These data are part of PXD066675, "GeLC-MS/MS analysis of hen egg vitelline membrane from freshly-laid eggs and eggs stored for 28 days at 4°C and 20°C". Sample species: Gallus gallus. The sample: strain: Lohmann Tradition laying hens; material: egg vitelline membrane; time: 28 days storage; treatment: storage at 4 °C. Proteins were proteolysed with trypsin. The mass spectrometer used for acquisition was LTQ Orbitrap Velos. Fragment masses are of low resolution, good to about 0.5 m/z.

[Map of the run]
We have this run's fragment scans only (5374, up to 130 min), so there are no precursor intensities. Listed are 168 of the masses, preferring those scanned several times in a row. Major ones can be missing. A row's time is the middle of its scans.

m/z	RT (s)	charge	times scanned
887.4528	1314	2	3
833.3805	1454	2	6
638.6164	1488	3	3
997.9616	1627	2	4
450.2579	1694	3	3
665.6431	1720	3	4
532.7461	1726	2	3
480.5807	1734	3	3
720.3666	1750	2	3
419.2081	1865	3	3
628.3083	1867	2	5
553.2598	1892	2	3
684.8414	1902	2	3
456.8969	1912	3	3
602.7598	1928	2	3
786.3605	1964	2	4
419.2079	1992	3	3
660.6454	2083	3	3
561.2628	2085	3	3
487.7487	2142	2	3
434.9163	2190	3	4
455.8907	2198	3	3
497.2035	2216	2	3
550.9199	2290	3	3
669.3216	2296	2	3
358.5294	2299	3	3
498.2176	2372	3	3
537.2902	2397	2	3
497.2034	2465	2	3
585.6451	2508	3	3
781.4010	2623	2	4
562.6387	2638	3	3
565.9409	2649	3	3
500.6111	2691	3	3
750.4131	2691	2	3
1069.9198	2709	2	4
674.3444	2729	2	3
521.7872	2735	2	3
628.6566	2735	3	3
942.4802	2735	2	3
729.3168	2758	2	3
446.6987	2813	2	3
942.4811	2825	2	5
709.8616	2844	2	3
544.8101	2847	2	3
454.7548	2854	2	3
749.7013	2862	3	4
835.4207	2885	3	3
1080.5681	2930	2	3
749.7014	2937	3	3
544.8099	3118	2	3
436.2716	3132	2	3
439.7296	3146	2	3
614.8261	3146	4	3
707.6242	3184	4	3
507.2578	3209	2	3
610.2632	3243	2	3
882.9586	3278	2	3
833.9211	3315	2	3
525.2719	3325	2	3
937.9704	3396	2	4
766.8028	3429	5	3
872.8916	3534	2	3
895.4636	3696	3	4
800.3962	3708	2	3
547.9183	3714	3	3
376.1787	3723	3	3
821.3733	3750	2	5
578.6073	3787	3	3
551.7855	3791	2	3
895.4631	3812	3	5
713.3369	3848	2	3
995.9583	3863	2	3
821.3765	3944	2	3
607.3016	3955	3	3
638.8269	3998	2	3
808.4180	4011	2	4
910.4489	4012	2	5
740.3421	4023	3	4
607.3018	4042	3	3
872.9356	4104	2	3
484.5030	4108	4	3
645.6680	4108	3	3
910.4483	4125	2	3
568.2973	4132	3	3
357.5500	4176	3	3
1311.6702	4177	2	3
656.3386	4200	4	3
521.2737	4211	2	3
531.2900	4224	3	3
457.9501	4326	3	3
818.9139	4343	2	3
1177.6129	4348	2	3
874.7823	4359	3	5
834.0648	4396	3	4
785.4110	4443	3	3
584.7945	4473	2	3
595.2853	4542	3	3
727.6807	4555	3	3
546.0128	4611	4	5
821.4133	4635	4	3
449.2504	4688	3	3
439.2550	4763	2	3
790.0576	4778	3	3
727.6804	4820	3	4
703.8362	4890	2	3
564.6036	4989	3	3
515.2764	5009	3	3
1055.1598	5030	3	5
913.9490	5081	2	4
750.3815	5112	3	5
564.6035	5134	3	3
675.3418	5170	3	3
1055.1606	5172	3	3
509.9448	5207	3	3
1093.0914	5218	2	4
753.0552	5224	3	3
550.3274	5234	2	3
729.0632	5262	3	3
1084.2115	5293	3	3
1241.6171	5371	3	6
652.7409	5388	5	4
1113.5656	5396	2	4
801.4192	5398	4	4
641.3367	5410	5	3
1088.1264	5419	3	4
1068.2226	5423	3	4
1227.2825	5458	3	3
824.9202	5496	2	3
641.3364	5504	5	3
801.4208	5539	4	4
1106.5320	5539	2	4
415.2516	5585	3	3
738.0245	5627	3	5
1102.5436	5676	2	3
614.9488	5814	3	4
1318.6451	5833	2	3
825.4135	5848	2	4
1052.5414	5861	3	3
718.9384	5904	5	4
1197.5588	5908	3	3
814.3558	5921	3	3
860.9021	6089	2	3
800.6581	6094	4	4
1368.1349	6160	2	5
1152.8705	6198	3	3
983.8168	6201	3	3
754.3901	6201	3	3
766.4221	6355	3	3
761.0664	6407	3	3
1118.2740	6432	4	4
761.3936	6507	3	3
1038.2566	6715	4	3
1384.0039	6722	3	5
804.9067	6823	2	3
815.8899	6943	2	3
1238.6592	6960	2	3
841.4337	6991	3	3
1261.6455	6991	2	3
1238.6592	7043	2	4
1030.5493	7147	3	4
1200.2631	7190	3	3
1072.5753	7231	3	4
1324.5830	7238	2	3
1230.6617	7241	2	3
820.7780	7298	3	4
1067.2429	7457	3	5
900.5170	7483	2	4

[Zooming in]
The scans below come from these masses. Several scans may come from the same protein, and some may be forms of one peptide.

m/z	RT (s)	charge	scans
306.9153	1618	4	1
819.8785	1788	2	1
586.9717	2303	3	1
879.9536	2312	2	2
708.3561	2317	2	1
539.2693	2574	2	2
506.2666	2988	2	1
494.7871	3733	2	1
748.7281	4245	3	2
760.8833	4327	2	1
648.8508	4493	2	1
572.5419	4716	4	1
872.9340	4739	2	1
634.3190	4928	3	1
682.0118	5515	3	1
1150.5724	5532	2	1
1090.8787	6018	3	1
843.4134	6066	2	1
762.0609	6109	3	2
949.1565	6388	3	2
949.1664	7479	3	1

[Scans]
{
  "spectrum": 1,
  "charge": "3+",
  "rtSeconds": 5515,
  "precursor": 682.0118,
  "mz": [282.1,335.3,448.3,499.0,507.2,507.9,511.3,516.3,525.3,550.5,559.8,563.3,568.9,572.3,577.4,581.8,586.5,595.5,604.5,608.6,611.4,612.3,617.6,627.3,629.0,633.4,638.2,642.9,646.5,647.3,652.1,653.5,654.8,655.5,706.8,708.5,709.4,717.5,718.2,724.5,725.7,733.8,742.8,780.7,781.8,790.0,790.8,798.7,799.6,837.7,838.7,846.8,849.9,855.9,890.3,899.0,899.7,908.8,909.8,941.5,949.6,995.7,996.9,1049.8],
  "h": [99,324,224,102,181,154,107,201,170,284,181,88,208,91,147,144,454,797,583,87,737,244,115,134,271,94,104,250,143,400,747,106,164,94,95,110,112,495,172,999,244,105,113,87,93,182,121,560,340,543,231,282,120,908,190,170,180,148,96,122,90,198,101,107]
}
First choice: SGYSHSETSLSAIIYLSTK (99%)
Source protein: Mucin-6 (MUC6, F1NBL0)
What each peak is: {"335.3": "y3", "448.3": "y4", "516.3": "b10-H2O²⁺", "525.3": "b10²⁺", "559.8": "b11-H2O²⁺", "568.9": "b11²⁺", "595.5": "b12-H2O²⁺", "604.5": "b12²⁺", "611.4": "y5", "612.3": "y5+i", "652.1": "b13-H2O²⁺", "717.5": "b14²⁺", "724.5": "y6", "725.7": "y6+i", "798.7": "b15²⁺", "837.7": "y7", "838.7": "y7+i", "855.9": "b16²⁺", "899.0": "b17²⁺", "949.6": "b18²⁺", "995.7": "y9"}

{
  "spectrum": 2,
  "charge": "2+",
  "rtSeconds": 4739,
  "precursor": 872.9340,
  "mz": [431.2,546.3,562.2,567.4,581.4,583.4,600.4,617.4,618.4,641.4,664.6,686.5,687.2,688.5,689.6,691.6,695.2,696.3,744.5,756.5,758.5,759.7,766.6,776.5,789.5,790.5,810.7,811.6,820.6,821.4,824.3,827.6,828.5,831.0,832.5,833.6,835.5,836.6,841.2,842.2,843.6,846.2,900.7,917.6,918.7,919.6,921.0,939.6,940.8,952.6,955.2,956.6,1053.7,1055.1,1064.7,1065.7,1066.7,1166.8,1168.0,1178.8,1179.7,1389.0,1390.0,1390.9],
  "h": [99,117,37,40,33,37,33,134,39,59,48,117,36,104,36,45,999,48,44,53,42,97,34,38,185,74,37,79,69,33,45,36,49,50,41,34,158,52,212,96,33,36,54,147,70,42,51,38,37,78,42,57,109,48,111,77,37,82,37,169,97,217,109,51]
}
First choice: GGLEPINFQTAAD[Carbamidomethyl]QAR (55%)
Source protein: Ovalbumin (SERPINB14, P01012), if the peptide is right
What each peak is: {"546.3": "y4", "567.4": "b6", "600.4": "y5-NH3", "617.4": "y5", "618.4": "y5+i", "664.6": "b7-NH3", "688.5": "y6", "689.6": "y6+i", "695.2": "y12²⁺", "759.7": "y13²⁺", "789.5": "y7", "790.5": "y7+i", "811.6": "b8-NH3", "828.5": "b8", "835.5": "y15-H2O²⁺", "917.6": "y8", "918.7": "y8+i", "939.6": "b9-NH3", "956.6": "b9", "1064.7": "y9", "1065.7": "y9+i", "1178.8": "y10", "1179.7": "y10+i", "1389.0": "y12", "1390.0": "y12+i"}

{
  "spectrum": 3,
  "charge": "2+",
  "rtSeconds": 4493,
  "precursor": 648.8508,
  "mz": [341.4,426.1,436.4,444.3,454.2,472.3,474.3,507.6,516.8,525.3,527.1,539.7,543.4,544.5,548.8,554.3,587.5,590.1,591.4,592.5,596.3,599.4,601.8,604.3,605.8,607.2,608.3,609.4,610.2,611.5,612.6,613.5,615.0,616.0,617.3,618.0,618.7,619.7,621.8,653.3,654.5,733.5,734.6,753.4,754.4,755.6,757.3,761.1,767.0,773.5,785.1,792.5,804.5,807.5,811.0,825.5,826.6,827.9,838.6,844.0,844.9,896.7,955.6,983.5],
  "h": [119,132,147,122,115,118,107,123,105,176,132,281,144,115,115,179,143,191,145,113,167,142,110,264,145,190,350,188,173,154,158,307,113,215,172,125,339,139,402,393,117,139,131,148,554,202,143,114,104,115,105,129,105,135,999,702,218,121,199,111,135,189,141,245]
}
First choice: VTLSAATPAYFR (99%)
Source protein: Spondin-1 (SPON1, Q9W770)
What each peak is: {"444.3": "a5", "472.3": "b5", "525.3": "b6-H2O", "543.4": "b6", "653.3": "y5", "654.5": "y5+i", "754.4": "y6", "755.6": "y6+i", "825.5": "y7", "826.6": "y7+i", "983.5": "y9"}

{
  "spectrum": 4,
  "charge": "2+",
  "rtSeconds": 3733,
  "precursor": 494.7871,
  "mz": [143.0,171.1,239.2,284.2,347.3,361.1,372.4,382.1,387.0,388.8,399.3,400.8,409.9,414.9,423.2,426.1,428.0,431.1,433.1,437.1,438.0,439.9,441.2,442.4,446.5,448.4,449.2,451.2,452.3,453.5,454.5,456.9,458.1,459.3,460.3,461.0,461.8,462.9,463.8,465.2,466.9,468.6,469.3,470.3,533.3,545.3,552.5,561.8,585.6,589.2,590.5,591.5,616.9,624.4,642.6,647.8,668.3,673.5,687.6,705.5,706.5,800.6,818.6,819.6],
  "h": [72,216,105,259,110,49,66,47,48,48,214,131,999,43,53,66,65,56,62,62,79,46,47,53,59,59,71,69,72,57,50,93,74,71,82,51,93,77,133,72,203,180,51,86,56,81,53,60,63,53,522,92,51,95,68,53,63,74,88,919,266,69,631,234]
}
First choice: GLIDGSVSIK (99%)
Source protein: Polymeric immunoglobulin receptor (PIGR, A0A8V1ACV0)
What each peak is: {"171.1": "b2", "284.2": "b3", "347.3": "y3", "399.3": "b4", "400.8": "y8-H2O²⁺", "409.9": "y8²⁺", "446.5": "y4", "533.3": "y5", "590.5": "y6", "591.5": "y6+i", "624.4": "b7-H2O", "642.6": "b7", "705.5": "y7", "706.5": "y7+i", "800.6": "y8-H2O", "818.6": "y8", "819.6": "y8+i"}

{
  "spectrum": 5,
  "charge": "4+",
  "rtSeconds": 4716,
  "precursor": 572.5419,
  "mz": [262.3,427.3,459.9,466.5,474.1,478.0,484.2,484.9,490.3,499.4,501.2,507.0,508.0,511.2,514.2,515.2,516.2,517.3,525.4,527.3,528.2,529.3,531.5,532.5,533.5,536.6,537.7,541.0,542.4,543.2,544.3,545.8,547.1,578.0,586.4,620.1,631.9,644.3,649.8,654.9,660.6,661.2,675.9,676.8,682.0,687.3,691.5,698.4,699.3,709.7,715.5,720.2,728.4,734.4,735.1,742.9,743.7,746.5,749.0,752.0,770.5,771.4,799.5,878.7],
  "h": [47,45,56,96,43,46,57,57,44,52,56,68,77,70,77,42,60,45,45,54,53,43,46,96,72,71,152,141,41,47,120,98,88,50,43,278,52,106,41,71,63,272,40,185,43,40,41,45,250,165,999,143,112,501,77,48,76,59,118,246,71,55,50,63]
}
First choice: SGYSHSETSLSAIIYLSTKDK (99%)
Source protein: Mucin-6 (MUC6, F1NBL0)
What each peak is: {"262.3": "y2", "541.0": "y9²⁺", "620.1": "y11²⁺", "676.8": "y12²⁺", "691.5": "y6", "715.5": "y19³⁺", "720.2": "y13²⁺ or a7", "734.4": "y20³⁺"}

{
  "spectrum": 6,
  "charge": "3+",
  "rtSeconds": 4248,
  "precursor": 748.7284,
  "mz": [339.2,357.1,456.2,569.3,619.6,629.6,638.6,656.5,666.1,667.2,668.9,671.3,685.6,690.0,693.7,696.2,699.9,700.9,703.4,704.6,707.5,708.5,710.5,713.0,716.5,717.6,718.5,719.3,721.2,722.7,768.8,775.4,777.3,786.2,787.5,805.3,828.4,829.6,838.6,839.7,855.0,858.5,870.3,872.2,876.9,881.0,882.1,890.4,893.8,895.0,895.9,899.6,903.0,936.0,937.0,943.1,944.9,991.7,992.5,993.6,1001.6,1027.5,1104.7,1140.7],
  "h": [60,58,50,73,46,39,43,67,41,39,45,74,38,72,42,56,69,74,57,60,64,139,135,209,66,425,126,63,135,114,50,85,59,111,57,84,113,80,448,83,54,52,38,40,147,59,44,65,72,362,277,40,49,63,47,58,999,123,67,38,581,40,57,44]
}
First choice: DKIVISQNELLTDDDELKR (99%)
Source protein: Mucin-6 (MUC6, F1NBL0)
What each peak is: {"339.2": "b3-H2O", "357.1": "b3", "456.2": "b4", "569.3": "b5", "656.5": "b6", "710.5": "y18³⁺", "775.4": "y6", "786.2": "y13-H2O²⁺ or y13-NH3²⁺", "838.6": "y14²⁺", "890.4": "y7", "895.0": "y15²⁺", "944.9": "y16²⁺", "991.7": "y8", "992.5": "y8+i", "1027.5": "b9", "1104.7": "y9", "1140.7": "b10"}

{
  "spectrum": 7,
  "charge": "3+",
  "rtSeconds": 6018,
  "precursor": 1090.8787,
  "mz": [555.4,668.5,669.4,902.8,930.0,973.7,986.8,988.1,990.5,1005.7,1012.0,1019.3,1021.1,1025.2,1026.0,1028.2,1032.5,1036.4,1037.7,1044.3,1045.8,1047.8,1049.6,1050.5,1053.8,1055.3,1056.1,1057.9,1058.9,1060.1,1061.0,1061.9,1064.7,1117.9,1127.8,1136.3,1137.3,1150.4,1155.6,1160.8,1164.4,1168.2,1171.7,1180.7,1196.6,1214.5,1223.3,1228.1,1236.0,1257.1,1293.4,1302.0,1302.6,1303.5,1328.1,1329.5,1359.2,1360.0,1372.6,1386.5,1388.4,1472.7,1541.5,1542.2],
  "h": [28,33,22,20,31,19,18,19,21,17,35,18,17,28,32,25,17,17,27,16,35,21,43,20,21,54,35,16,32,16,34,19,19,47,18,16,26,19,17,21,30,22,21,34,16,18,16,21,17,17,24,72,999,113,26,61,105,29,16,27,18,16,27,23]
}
First choice: VVQDLIPWDAGTDSGVTYESPNKPTVPQEK (60%)
Source protein: Spondin-1 (SPON1, Q9W770), if the peptide is right
What each peak is: {"555.4": "b5", "668.5": "b6", "1049.6": "b9-NH3", "1050.5": "b9-NH3+i", "1160.8": "y22²⁺", "1302.6": "y24²⁺"}

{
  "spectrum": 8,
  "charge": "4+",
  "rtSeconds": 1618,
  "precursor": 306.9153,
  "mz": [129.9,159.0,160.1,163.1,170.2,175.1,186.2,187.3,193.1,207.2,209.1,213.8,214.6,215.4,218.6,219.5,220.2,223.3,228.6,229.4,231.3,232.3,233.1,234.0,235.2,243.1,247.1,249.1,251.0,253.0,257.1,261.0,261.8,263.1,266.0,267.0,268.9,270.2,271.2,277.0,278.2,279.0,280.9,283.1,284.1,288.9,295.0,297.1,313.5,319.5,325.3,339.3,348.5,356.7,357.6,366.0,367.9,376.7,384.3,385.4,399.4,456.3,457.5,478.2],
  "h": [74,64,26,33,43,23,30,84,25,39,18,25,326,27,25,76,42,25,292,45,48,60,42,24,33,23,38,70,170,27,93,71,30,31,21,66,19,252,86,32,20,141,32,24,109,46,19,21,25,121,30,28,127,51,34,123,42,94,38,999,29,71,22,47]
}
First choice: none found

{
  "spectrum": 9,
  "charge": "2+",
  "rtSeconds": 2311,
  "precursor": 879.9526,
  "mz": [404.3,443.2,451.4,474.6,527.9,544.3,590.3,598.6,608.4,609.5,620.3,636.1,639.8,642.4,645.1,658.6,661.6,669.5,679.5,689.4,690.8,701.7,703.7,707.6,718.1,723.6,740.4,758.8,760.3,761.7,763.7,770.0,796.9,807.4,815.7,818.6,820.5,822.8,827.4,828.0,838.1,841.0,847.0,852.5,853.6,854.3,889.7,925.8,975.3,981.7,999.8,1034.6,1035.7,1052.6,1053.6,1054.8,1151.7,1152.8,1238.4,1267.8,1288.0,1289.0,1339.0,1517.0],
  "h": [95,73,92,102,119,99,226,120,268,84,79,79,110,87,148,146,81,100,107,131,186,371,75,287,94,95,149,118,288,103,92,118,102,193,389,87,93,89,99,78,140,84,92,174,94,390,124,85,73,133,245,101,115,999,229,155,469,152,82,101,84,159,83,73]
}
First choice: ELDLHVYEGTKAAQGK (99%)
Source protein: Polymeric immunoglobulin receptor (PIGR, A0A8V1ACV0)
What each peak is: {"443.2": "a4", "474.6": "y5", "590.3": "b5-H2O", "608.4": "b5", "609.5": "b5+i", "636.1": "y12-H2O²⁺", "645.1": "y12²⁺", "679.5": "a6", "689.4": "b6-H2O", "701.7": "y13²⁺", "703.7": "y7", "707.6": "b6", "815.7": "y15²⁺", "852.5": "b7-H2O", "853.6": "b7-H2O+i", "889.7": "y9", "981.7": "b8-H2O", "999.8": "b8", "1034.6": "y10-H2O", "1035.7": "y10-NH3", "1052.6": "y10", "1053.6": "y10+i", "1151.7": "y11", "1152.8": "y11+i", "1267.8": "b11-H2O", "1289.0": "y12", "1517.0": "y14"}

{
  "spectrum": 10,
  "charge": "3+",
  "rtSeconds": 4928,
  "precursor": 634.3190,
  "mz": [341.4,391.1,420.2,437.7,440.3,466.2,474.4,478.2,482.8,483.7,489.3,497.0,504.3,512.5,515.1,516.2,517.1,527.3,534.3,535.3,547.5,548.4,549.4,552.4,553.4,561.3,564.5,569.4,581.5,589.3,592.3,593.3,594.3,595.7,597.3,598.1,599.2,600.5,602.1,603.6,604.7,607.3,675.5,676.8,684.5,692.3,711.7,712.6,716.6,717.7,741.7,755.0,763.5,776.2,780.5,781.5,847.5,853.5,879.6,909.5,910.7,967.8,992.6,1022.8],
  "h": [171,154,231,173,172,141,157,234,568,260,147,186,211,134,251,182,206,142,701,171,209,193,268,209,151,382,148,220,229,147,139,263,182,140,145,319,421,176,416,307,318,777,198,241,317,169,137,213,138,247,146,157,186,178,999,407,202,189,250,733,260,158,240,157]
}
First choice: SKYVASNELEFVNSWK (90%)
Source protein: Mucin-6 (MUC6, F1NBL0)
What each peak is: {"420.2": "y3", "440.3": "b8²⁺", "497.0": "b9²⁺", "534.3": "y4", "535.3": "y4+i", "549.4": "b5", "561.3": "b10²⁺", "676.8": "y11²⁺", "684.5": "b12²⁺", "712.6": "y12²⁺", "741.7": "b13²⁺", "763.5": "y6-NH3", "780.5": "y6", "781.5": "y6+i", "879.6": "b8", "909.5": "y7", "910.7": "y7+i", "992.6": "b9", "1022.8": "y8"}

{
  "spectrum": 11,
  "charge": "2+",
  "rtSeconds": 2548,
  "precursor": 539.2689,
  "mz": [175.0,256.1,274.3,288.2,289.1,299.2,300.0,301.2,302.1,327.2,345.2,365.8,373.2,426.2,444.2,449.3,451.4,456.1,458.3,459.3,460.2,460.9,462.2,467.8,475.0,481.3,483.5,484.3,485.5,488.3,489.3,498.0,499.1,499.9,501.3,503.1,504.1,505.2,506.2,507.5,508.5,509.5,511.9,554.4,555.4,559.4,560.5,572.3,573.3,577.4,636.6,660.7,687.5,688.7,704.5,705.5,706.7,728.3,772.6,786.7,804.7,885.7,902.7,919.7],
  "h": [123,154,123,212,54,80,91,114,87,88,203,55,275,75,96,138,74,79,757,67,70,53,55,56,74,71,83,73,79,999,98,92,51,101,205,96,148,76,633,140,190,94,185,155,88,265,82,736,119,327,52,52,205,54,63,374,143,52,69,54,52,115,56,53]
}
First choice: none found

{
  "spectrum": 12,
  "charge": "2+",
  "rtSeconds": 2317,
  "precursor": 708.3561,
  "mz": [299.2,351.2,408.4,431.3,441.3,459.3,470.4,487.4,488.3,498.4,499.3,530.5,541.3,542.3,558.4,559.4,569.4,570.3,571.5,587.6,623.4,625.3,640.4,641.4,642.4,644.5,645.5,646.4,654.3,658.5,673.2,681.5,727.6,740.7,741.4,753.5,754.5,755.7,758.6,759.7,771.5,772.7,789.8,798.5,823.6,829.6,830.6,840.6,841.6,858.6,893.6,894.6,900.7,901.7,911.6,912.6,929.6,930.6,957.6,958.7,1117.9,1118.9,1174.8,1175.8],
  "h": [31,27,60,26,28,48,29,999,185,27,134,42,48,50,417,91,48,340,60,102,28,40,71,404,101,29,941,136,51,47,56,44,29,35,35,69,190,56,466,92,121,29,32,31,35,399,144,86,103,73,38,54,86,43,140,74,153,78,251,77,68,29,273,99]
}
First choice: QLGC[Carbamidomethyl]GAALSAPGSAR (99%)
Source protein: Soluble scavenger receptor cysteine-rich domain-containing protein SSC5D (CD163L, A0A8V0XR98)
What each peak is: {"299.2": "b3", "431.3": "a4", "441.3": "b4-H2O", "459.3": "b4", "487.4": "y5", "498.4": "b5-H2O", "499.3": "b5-NH3", "558.4": "y6", "569.4": "b6-H2O", "570.3": "b6-NH3", "571.5": "b6-NH3+i", "640.4": "b7-H2O", "641.4": "b7-NH3", "642.4": "b7-NH3+i", "644.5": "y14²⁺", "645.5": "y7", "646.4": "y7+i", "658.5": "b7", "753.5": "b8-H2O", "754.5": "b8-NH3", "755.7": "b8-NH3+i", "758.6": "y8", "759.7": "y8+i", "771.5": "b8", "772.7": "b8+i", "829.6": "y9", "830.6": "y9+i", "840.6": "b9-H2O", "841.6": "b9-NH3", "858.6": "b9", "900.7": "y10", "911.6": "b10-H2O", "929.6": "b10", "930.6": "b10+i", "957.6": "y11", "958.7": "y11+i", "1174.8": "y13", "1175.8": "y13+i"}

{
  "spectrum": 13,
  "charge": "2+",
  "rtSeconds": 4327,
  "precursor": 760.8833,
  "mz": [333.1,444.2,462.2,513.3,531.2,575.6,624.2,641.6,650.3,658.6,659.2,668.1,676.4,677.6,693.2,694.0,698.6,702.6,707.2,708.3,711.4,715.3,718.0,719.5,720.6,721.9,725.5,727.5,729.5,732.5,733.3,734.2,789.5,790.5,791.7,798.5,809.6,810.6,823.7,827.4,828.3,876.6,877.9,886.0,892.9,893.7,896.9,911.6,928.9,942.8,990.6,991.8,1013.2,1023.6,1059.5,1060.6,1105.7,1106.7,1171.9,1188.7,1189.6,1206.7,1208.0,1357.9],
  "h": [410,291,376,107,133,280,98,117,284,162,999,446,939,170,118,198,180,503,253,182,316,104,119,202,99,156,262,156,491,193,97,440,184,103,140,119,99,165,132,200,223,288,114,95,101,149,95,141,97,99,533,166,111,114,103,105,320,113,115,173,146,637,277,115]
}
First choice: VSQTDNSITLEWK (99%)
Source protein: Tenascin (TNC, P10039)
What each peak is: {"333.1": "y2", "444.2": "y3-H2O", "462.2": "y3", "513.3": "b5-H2O", "531.2": "b5", "575.6": "y4", "668.1": "y11²⁺", "676.4": "y5", "711.4": "y12²⁺", "715.3": "b7-NH3", "732.5": "b7", "789.5": "y6", "790.5": "y6+i", "827.4": "b8-H2O", "876.6": "y7", "990.6": "y8", "991.8": "y8+i", "1059.5": "b10", "1105.7": "y9", "1106.7": "y9+i", "1188.7": "b11", "1189.6": "b11+i", "1206.7": "y10"}

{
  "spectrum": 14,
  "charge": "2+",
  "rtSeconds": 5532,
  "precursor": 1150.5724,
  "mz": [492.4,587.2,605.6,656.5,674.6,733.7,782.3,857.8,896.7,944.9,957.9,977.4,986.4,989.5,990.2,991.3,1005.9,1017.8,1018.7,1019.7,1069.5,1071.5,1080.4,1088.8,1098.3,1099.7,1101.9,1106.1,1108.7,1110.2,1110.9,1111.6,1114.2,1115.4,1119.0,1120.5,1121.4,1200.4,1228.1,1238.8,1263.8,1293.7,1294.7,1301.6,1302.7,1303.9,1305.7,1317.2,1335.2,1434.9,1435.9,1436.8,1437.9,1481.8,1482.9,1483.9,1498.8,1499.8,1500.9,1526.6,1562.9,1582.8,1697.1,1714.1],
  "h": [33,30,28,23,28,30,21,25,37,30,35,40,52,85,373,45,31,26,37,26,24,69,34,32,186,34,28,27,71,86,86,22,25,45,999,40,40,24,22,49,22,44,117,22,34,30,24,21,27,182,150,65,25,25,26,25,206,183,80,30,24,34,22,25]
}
First choice: VTEQESKPVQMM[Oxidation]YQIGLFR (50%) or VTEQESKPVQM[Oxidation]MYQIGLFR (50%)
Too few site-determining ions to place the modification firmly.
Source protein: Ovalbumin (SERPINB14, P01012)
What each peak is under the best match: {"492.4": "y4", "587.2": "b5", "896.7": "y7", "990.2": "b17²⁺", "1108.7": "b10-H2O", "1302.7": "y10", "1303.9": "y10+i", "1481.8": "y12-NH3", "1482.9": "y12-NH3+i", "1498.8": "y12", "1499.8": "y12+i"}

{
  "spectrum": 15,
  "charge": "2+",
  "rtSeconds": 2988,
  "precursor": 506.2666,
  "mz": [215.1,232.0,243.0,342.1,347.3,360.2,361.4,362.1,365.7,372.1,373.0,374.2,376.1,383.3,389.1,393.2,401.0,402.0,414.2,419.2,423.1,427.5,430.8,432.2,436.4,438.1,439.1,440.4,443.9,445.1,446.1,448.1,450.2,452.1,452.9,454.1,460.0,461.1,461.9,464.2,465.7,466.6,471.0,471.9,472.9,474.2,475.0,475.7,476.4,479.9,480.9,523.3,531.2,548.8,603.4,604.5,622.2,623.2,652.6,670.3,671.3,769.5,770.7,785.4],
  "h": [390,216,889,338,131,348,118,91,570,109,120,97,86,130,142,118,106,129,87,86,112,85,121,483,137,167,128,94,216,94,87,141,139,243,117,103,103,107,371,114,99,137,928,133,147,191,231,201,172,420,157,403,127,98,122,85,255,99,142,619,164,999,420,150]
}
First choice: IEVFYGQR (90%)
Source protein: Soluble scavenger receptor cysteine-rich domain-containing protein SSC5D (CD163L, A0A8V0XR98)
What each peak is: {"215.1": "a2", "243.0": "b2", "342.1": "b3", "360.2": "y3", "361.4": "y3+i", "523.3": "y4", "670.3": "y5", "671.3": "y5+i", "769.5": "y6"}

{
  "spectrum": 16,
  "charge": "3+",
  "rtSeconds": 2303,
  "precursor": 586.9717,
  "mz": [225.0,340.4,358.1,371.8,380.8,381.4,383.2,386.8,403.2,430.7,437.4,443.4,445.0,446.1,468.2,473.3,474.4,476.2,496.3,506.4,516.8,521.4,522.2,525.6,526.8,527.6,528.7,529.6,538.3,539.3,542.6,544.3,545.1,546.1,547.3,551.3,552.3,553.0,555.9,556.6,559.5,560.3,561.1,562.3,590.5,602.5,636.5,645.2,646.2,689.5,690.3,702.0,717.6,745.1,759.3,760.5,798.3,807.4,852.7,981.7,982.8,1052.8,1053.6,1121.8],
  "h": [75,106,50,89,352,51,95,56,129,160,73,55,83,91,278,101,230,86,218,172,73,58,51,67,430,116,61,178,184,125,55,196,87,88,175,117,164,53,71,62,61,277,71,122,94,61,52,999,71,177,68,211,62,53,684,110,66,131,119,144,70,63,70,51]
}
First choice: ELDLHVYEGTKAAQGK (99%)
Source protein: Polymeric immunoglobulin receptor (PIGR, A0A8V1ACV0)
What each peak is: {"358.1": "b3", "371.8": "y8-H2O²⁺", "380.8": "y8²⁺", "403.2": "y4", "468.2": "y13³⁺", "474.4": "y5", "506.4": "y14³⁺", "526.8": "y10²⁺", "544.3": "y15³⁺", "602.5": "y6", "645.2": "y12²⁺", "689.5": "b6-H2O", "690.3": "b6-H2O+i", "759.3": "y14²⁺"}

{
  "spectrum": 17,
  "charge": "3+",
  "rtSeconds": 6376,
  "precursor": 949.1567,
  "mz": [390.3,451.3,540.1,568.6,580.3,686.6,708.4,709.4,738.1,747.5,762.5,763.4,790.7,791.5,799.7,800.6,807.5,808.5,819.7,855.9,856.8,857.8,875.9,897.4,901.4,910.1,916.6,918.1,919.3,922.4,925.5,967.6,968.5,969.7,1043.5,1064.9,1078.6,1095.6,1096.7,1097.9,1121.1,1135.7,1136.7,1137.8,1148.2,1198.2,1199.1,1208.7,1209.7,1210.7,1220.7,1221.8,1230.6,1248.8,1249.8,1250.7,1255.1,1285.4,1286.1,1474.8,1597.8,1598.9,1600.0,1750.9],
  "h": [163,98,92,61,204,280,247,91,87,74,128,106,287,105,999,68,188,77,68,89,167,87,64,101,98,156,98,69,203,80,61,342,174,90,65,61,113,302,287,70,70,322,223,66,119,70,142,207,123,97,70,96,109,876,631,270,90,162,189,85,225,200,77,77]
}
First choice: LYAEERYPILPEYLQC[Carbamidomethyl]VKELYR (99%)
Source protein: Ovalbumin (SERPINB14, P01012)
What each peak is: {"451.3": "y3", "568.6": "b9²⁺", "580.3": "y4", "686.6": "y10²⁺", "708.4": "y5", "709.4": "y5+i", "738.1": "b12²⁺", "747.5": "y17³⁺", "762.5": "b6", "790.7": "y18³⁺ or y12-H2O²⁺", "799.7": "y12²⁺", "807.5": "y6", "808.5": "y6+i", "819.7": "b13²⁺", "855.9": "y13²⁺", "875.9": "b14²⁺", "925.5": "b7", "967.6": "y7", "968.5": "y7+i", "1078.6": "y8-NH3", "1095.6": "y8", "1121.1": "y17²⁺", "1135.7": "b9", "1136.7": "b9+i", "1198.2": "b19²⁺", "1208.7": "y9", "1209.7": "y9+i", "1220.7": "a10", "1230.6": "b10-H2O", "1248.8": "b10", "1255.1": "b20²⁺", "1285.4": "y20²⁺", "1474.8": "b12", "1597.8": "y12", "1598.9": "y12+i", "1750.9": "b14"}

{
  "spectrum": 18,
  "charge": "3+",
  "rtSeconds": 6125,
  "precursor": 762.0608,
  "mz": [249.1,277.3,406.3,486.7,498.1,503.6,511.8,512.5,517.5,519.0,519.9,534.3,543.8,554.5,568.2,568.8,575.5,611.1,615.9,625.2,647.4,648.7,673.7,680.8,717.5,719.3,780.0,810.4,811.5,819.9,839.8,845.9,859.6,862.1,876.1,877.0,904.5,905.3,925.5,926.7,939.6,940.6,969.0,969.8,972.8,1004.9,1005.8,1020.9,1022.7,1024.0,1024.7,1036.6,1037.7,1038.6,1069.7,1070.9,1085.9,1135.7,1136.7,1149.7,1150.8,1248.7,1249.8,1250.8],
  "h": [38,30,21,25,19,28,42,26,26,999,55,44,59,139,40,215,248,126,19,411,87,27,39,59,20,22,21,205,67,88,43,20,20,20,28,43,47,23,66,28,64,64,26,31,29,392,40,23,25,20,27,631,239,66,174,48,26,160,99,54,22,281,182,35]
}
Compared with scan 17, this peptide measures about 561.29 Da lighter. Shared peaks include that scan's b7, b9, b9²⁺, b10, b13²⁺ and b14²⁺. Shifted by that mass, divided by the ion's charge: scan 17's y7 to 406.3 (y3 here), y8 to 534.3 (y4 here), y9 to 647.4 (y5 here), y12 to 1036.6 (y8 here), y12²⁺ to 519.0 (y8²⁺ here).
First choice: LYAEERYPILPEYLQC[Carbamidomethyl]VK (99%)
Source protein: Ovalbumin (SERPINB14, P01012)
What each peak is: {"277.3": "b2", "406.3": "y3", "511.8": "b8²⁺", "519.0": "y8²⁺", "534.3": "y4", "554.5": "y13-H2O³⁺", "568.8": "b9²⁺", "575.5": "y9²⁺", "625.2": "b10²⁺", "647.4": "y5", "810.4": "y6 or b13-H2O²⁺", "819.9": "b13²⁺", "876.1": "b14²⁺", "904.5": "y14²⁺", "925.5": "b7", "926.7": "b7+i", "939.6": "y7", "1004.9": "y16²⁺", "1022.7": "b8", "1036.6": "y8", "1037.7": "y8+i", "1069.7": "b17²⁺", "1135.7": "b9", "1136.7": "b9+i", "1149.7": "y9", "1150.8": "y9+i", "1248.7": "b10", "1249.8": "b10+i"}

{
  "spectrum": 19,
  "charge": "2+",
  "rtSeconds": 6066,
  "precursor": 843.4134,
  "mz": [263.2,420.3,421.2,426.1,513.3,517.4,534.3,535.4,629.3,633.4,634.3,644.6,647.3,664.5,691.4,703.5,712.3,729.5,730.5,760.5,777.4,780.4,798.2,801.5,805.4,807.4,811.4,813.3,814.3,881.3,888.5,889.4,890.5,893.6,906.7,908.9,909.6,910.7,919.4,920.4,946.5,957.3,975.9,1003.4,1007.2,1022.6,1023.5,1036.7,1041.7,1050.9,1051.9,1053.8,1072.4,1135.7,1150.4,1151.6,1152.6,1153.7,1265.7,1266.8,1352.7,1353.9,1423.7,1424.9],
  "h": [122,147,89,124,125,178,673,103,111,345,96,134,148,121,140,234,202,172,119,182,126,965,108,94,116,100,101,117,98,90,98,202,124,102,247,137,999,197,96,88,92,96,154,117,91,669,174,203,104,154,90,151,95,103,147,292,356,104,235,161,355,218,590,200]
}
Compared with scan 10, this peptide measures about 215.12 Da lighter. The peaks in common include scan 10's y3, y4, y6, y7 and y8. Shifted by that mass: that scan's b8 to 664.5 (b6 here), b9 to 777.4 (b7 here).
First choice: YVASNELEFVNSWK (99%)
Source protein: Mucin-6 (MUC6, F1NBL0)
What each peak is: {"263.2": "b2", "420.3": "y3", "421.2": "b4", "534.3": "y4", "633.4": "y5", "634.3": "y5+i", "647.3": "b6-NH3", "664.5": "b6", "760.5": "b7-NH3", "777.4": "b7", "780.4": "y6", "888.5": "b8-H2O", "889.4": "b8-NH3", "890.5": "b8-NH3+i", "909.6": "y7", "910.7": "y7+i", "1022.6": "y8", "1023.5": "y8+i", "1151.6": "y9", "1152.6": "b10", "1153.7": "b10+i", "1265.7": "y10", "1266.8": "y10+i", "1352.7": "y11", "1423.7": "y12", "1424.9": "y12+i"}

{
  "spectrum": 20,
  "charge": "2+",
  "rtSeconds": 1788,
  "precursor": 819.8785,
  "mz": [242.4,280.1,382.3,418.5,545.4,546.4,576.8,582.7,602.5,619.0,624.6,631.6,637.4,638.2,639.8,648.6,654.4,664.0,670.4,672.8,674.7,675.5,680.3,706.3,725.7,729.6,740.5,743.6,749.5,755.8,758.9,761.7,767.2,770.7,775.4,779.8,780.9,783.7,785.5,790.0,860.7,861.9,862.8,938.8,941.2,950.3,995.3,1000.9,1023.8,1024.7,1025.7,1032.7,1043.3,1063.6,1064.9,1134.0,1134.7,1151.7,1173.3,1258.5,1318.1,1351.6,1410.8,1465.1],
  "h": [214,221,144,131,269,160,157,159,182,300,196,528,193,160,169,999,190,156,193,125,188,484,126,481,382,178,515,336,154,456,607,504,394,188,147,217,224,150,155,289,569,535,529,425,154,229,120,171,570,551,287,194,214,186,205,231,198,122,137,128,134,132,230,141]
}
First choice: EVDGSKYWEQNQR (99%)
Source protein: Ovostatin (P20740)
What each peak is: {"545.4": "y4", "648.6": "y10²⁺", "674.7": "y5", "706.3": "y11²⁺", "755.8": "y12²⁺", "860.7": "y6", "1023.8": "y7", "1151.7": "y8", "1410.8": "y11"}

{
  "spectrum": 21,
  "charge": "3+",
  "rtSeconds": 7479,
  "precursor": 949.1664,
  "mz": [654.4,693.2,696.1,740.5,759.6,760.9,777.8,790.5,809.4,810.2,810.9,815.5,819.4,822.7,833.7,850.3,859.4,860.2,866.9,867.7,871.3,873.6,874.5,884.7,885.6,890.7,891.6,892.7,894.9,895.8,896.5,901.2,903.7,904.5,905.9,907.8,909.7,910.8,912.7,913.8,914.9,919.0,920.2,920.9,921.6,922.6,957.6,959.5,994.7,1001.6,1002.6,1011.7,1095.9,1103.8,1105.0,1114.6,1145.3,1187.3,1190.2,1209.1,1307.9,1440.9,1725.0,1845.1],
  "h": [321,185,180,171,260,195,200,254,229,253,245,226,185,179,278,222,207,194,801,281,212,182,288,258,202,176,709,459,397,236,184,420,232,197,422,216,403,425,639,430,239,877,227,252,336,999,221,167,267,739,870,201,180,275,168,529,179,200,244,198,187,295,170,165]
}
First choice: ILELPYASGDLSM[Oxidation]LVLLPDEVSGLER (25%) or ILELP[Oxidation]YASGDLSMLVLLPDEVSGLER (15%)
Too few site-determining ions to place the modification firmly.
Source protein: Ovalbumin-related protein Y (SERPINB14B, P01014), if the peptide is right
What each peak is under the best match: {"760.9": "b14²⁺", "810.2": "b15²⁺", "866.9": "b16²⁺", "1001.6": "y9", "1114.6": "y10", "1845.1": "b17"}

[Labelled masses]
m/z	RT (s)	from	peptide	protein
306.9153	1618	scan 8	unassigned	-
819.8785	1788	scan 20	EVDGSKYWEQNQR	Ovostatin (P20740)
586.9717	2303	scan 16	ELDLHVYEGTKAAQGK	PIGR
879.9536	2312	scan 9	ELDLHVYEGTKAAQGK	PIGR
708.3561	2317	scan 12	QLGC[Carbamidomethyl]GAALSAPGSAR	CD163L
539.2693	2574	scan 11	unassigned	-
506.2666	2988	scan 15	IEVFYGQR	CD163L
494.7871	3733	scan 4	GLIDGSVSIK	PIGR
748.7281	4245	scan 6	DKIVISQNELLTDDDELKR	MUC6
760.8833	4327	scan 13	VSQTDNSITLEWK	TNC
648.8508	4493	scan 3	VTLSAATPAYFR	SPON1
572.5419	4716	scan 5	SGYSHSETSLSAIIYLSTKDK	MUC6
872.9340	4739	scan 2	GGLEPINFQTAAD[Carbamidomethyl]QAR (uncertain)	SERPINB14, if the peptide is right
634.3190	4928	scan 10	SKYVASNELEFVNSWK	MUC6
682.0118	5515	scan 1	SGYSHSETSLSAIIYLSTK	MUC6
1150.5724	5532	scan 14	VTEQESKPVQMM[Oxidation]YQIGLFR (site uncertain)	SERPINB14
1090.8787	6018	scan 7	VVQDLIPWDAGTDSGVTYESPNKPTVPQEK (uncertain)	SPON1, if the peptide is right
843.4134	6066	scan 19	YVASNELEFVNSWK	MUC6
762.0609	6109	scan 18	LYAEERYPILPEYLQC[Carbamidomethyl]VK	SERPINB14
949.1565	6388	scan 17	LYAEERYPILPEYLQC[Carbamidomethyl]VKELYR	SERPINB14
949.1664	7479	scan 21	ILELPYASGDLSM[Oxidation]LVLLPDEVSGLER (only a guess)	SERPINB14B, if the peptide is right

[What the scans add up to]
- Scans 1, 5, 6, 10 and 19: 5 peptides of Mucin-6 (MUC6, F1NBL0). These scans cover residues 397-434 and 972-987 of its 1185 residues.
- Scans 4, 9 and 16: 2 peptides of Polymeric immunoglobulin receptor (PIGR, A0A8V1ACV0). These scans cover residues 52-61 and 253-268 of its 661 residues.
- Scans 12 and 15: 2 peptides of Soluble scavenger receptor cysteine-rich domain-containing protein SSC5D (CD163L, A0A8V0XR98). These scans cover residues 274-281 and 517-531 of its 1012 residues.
- Scans 14, 17 and 18: 3 peptides of Ovalbumin (SERPINB14, P01012). These scans cover residues 106-127 and 201-219 of its 386 residues. Scan 2 may belong here too.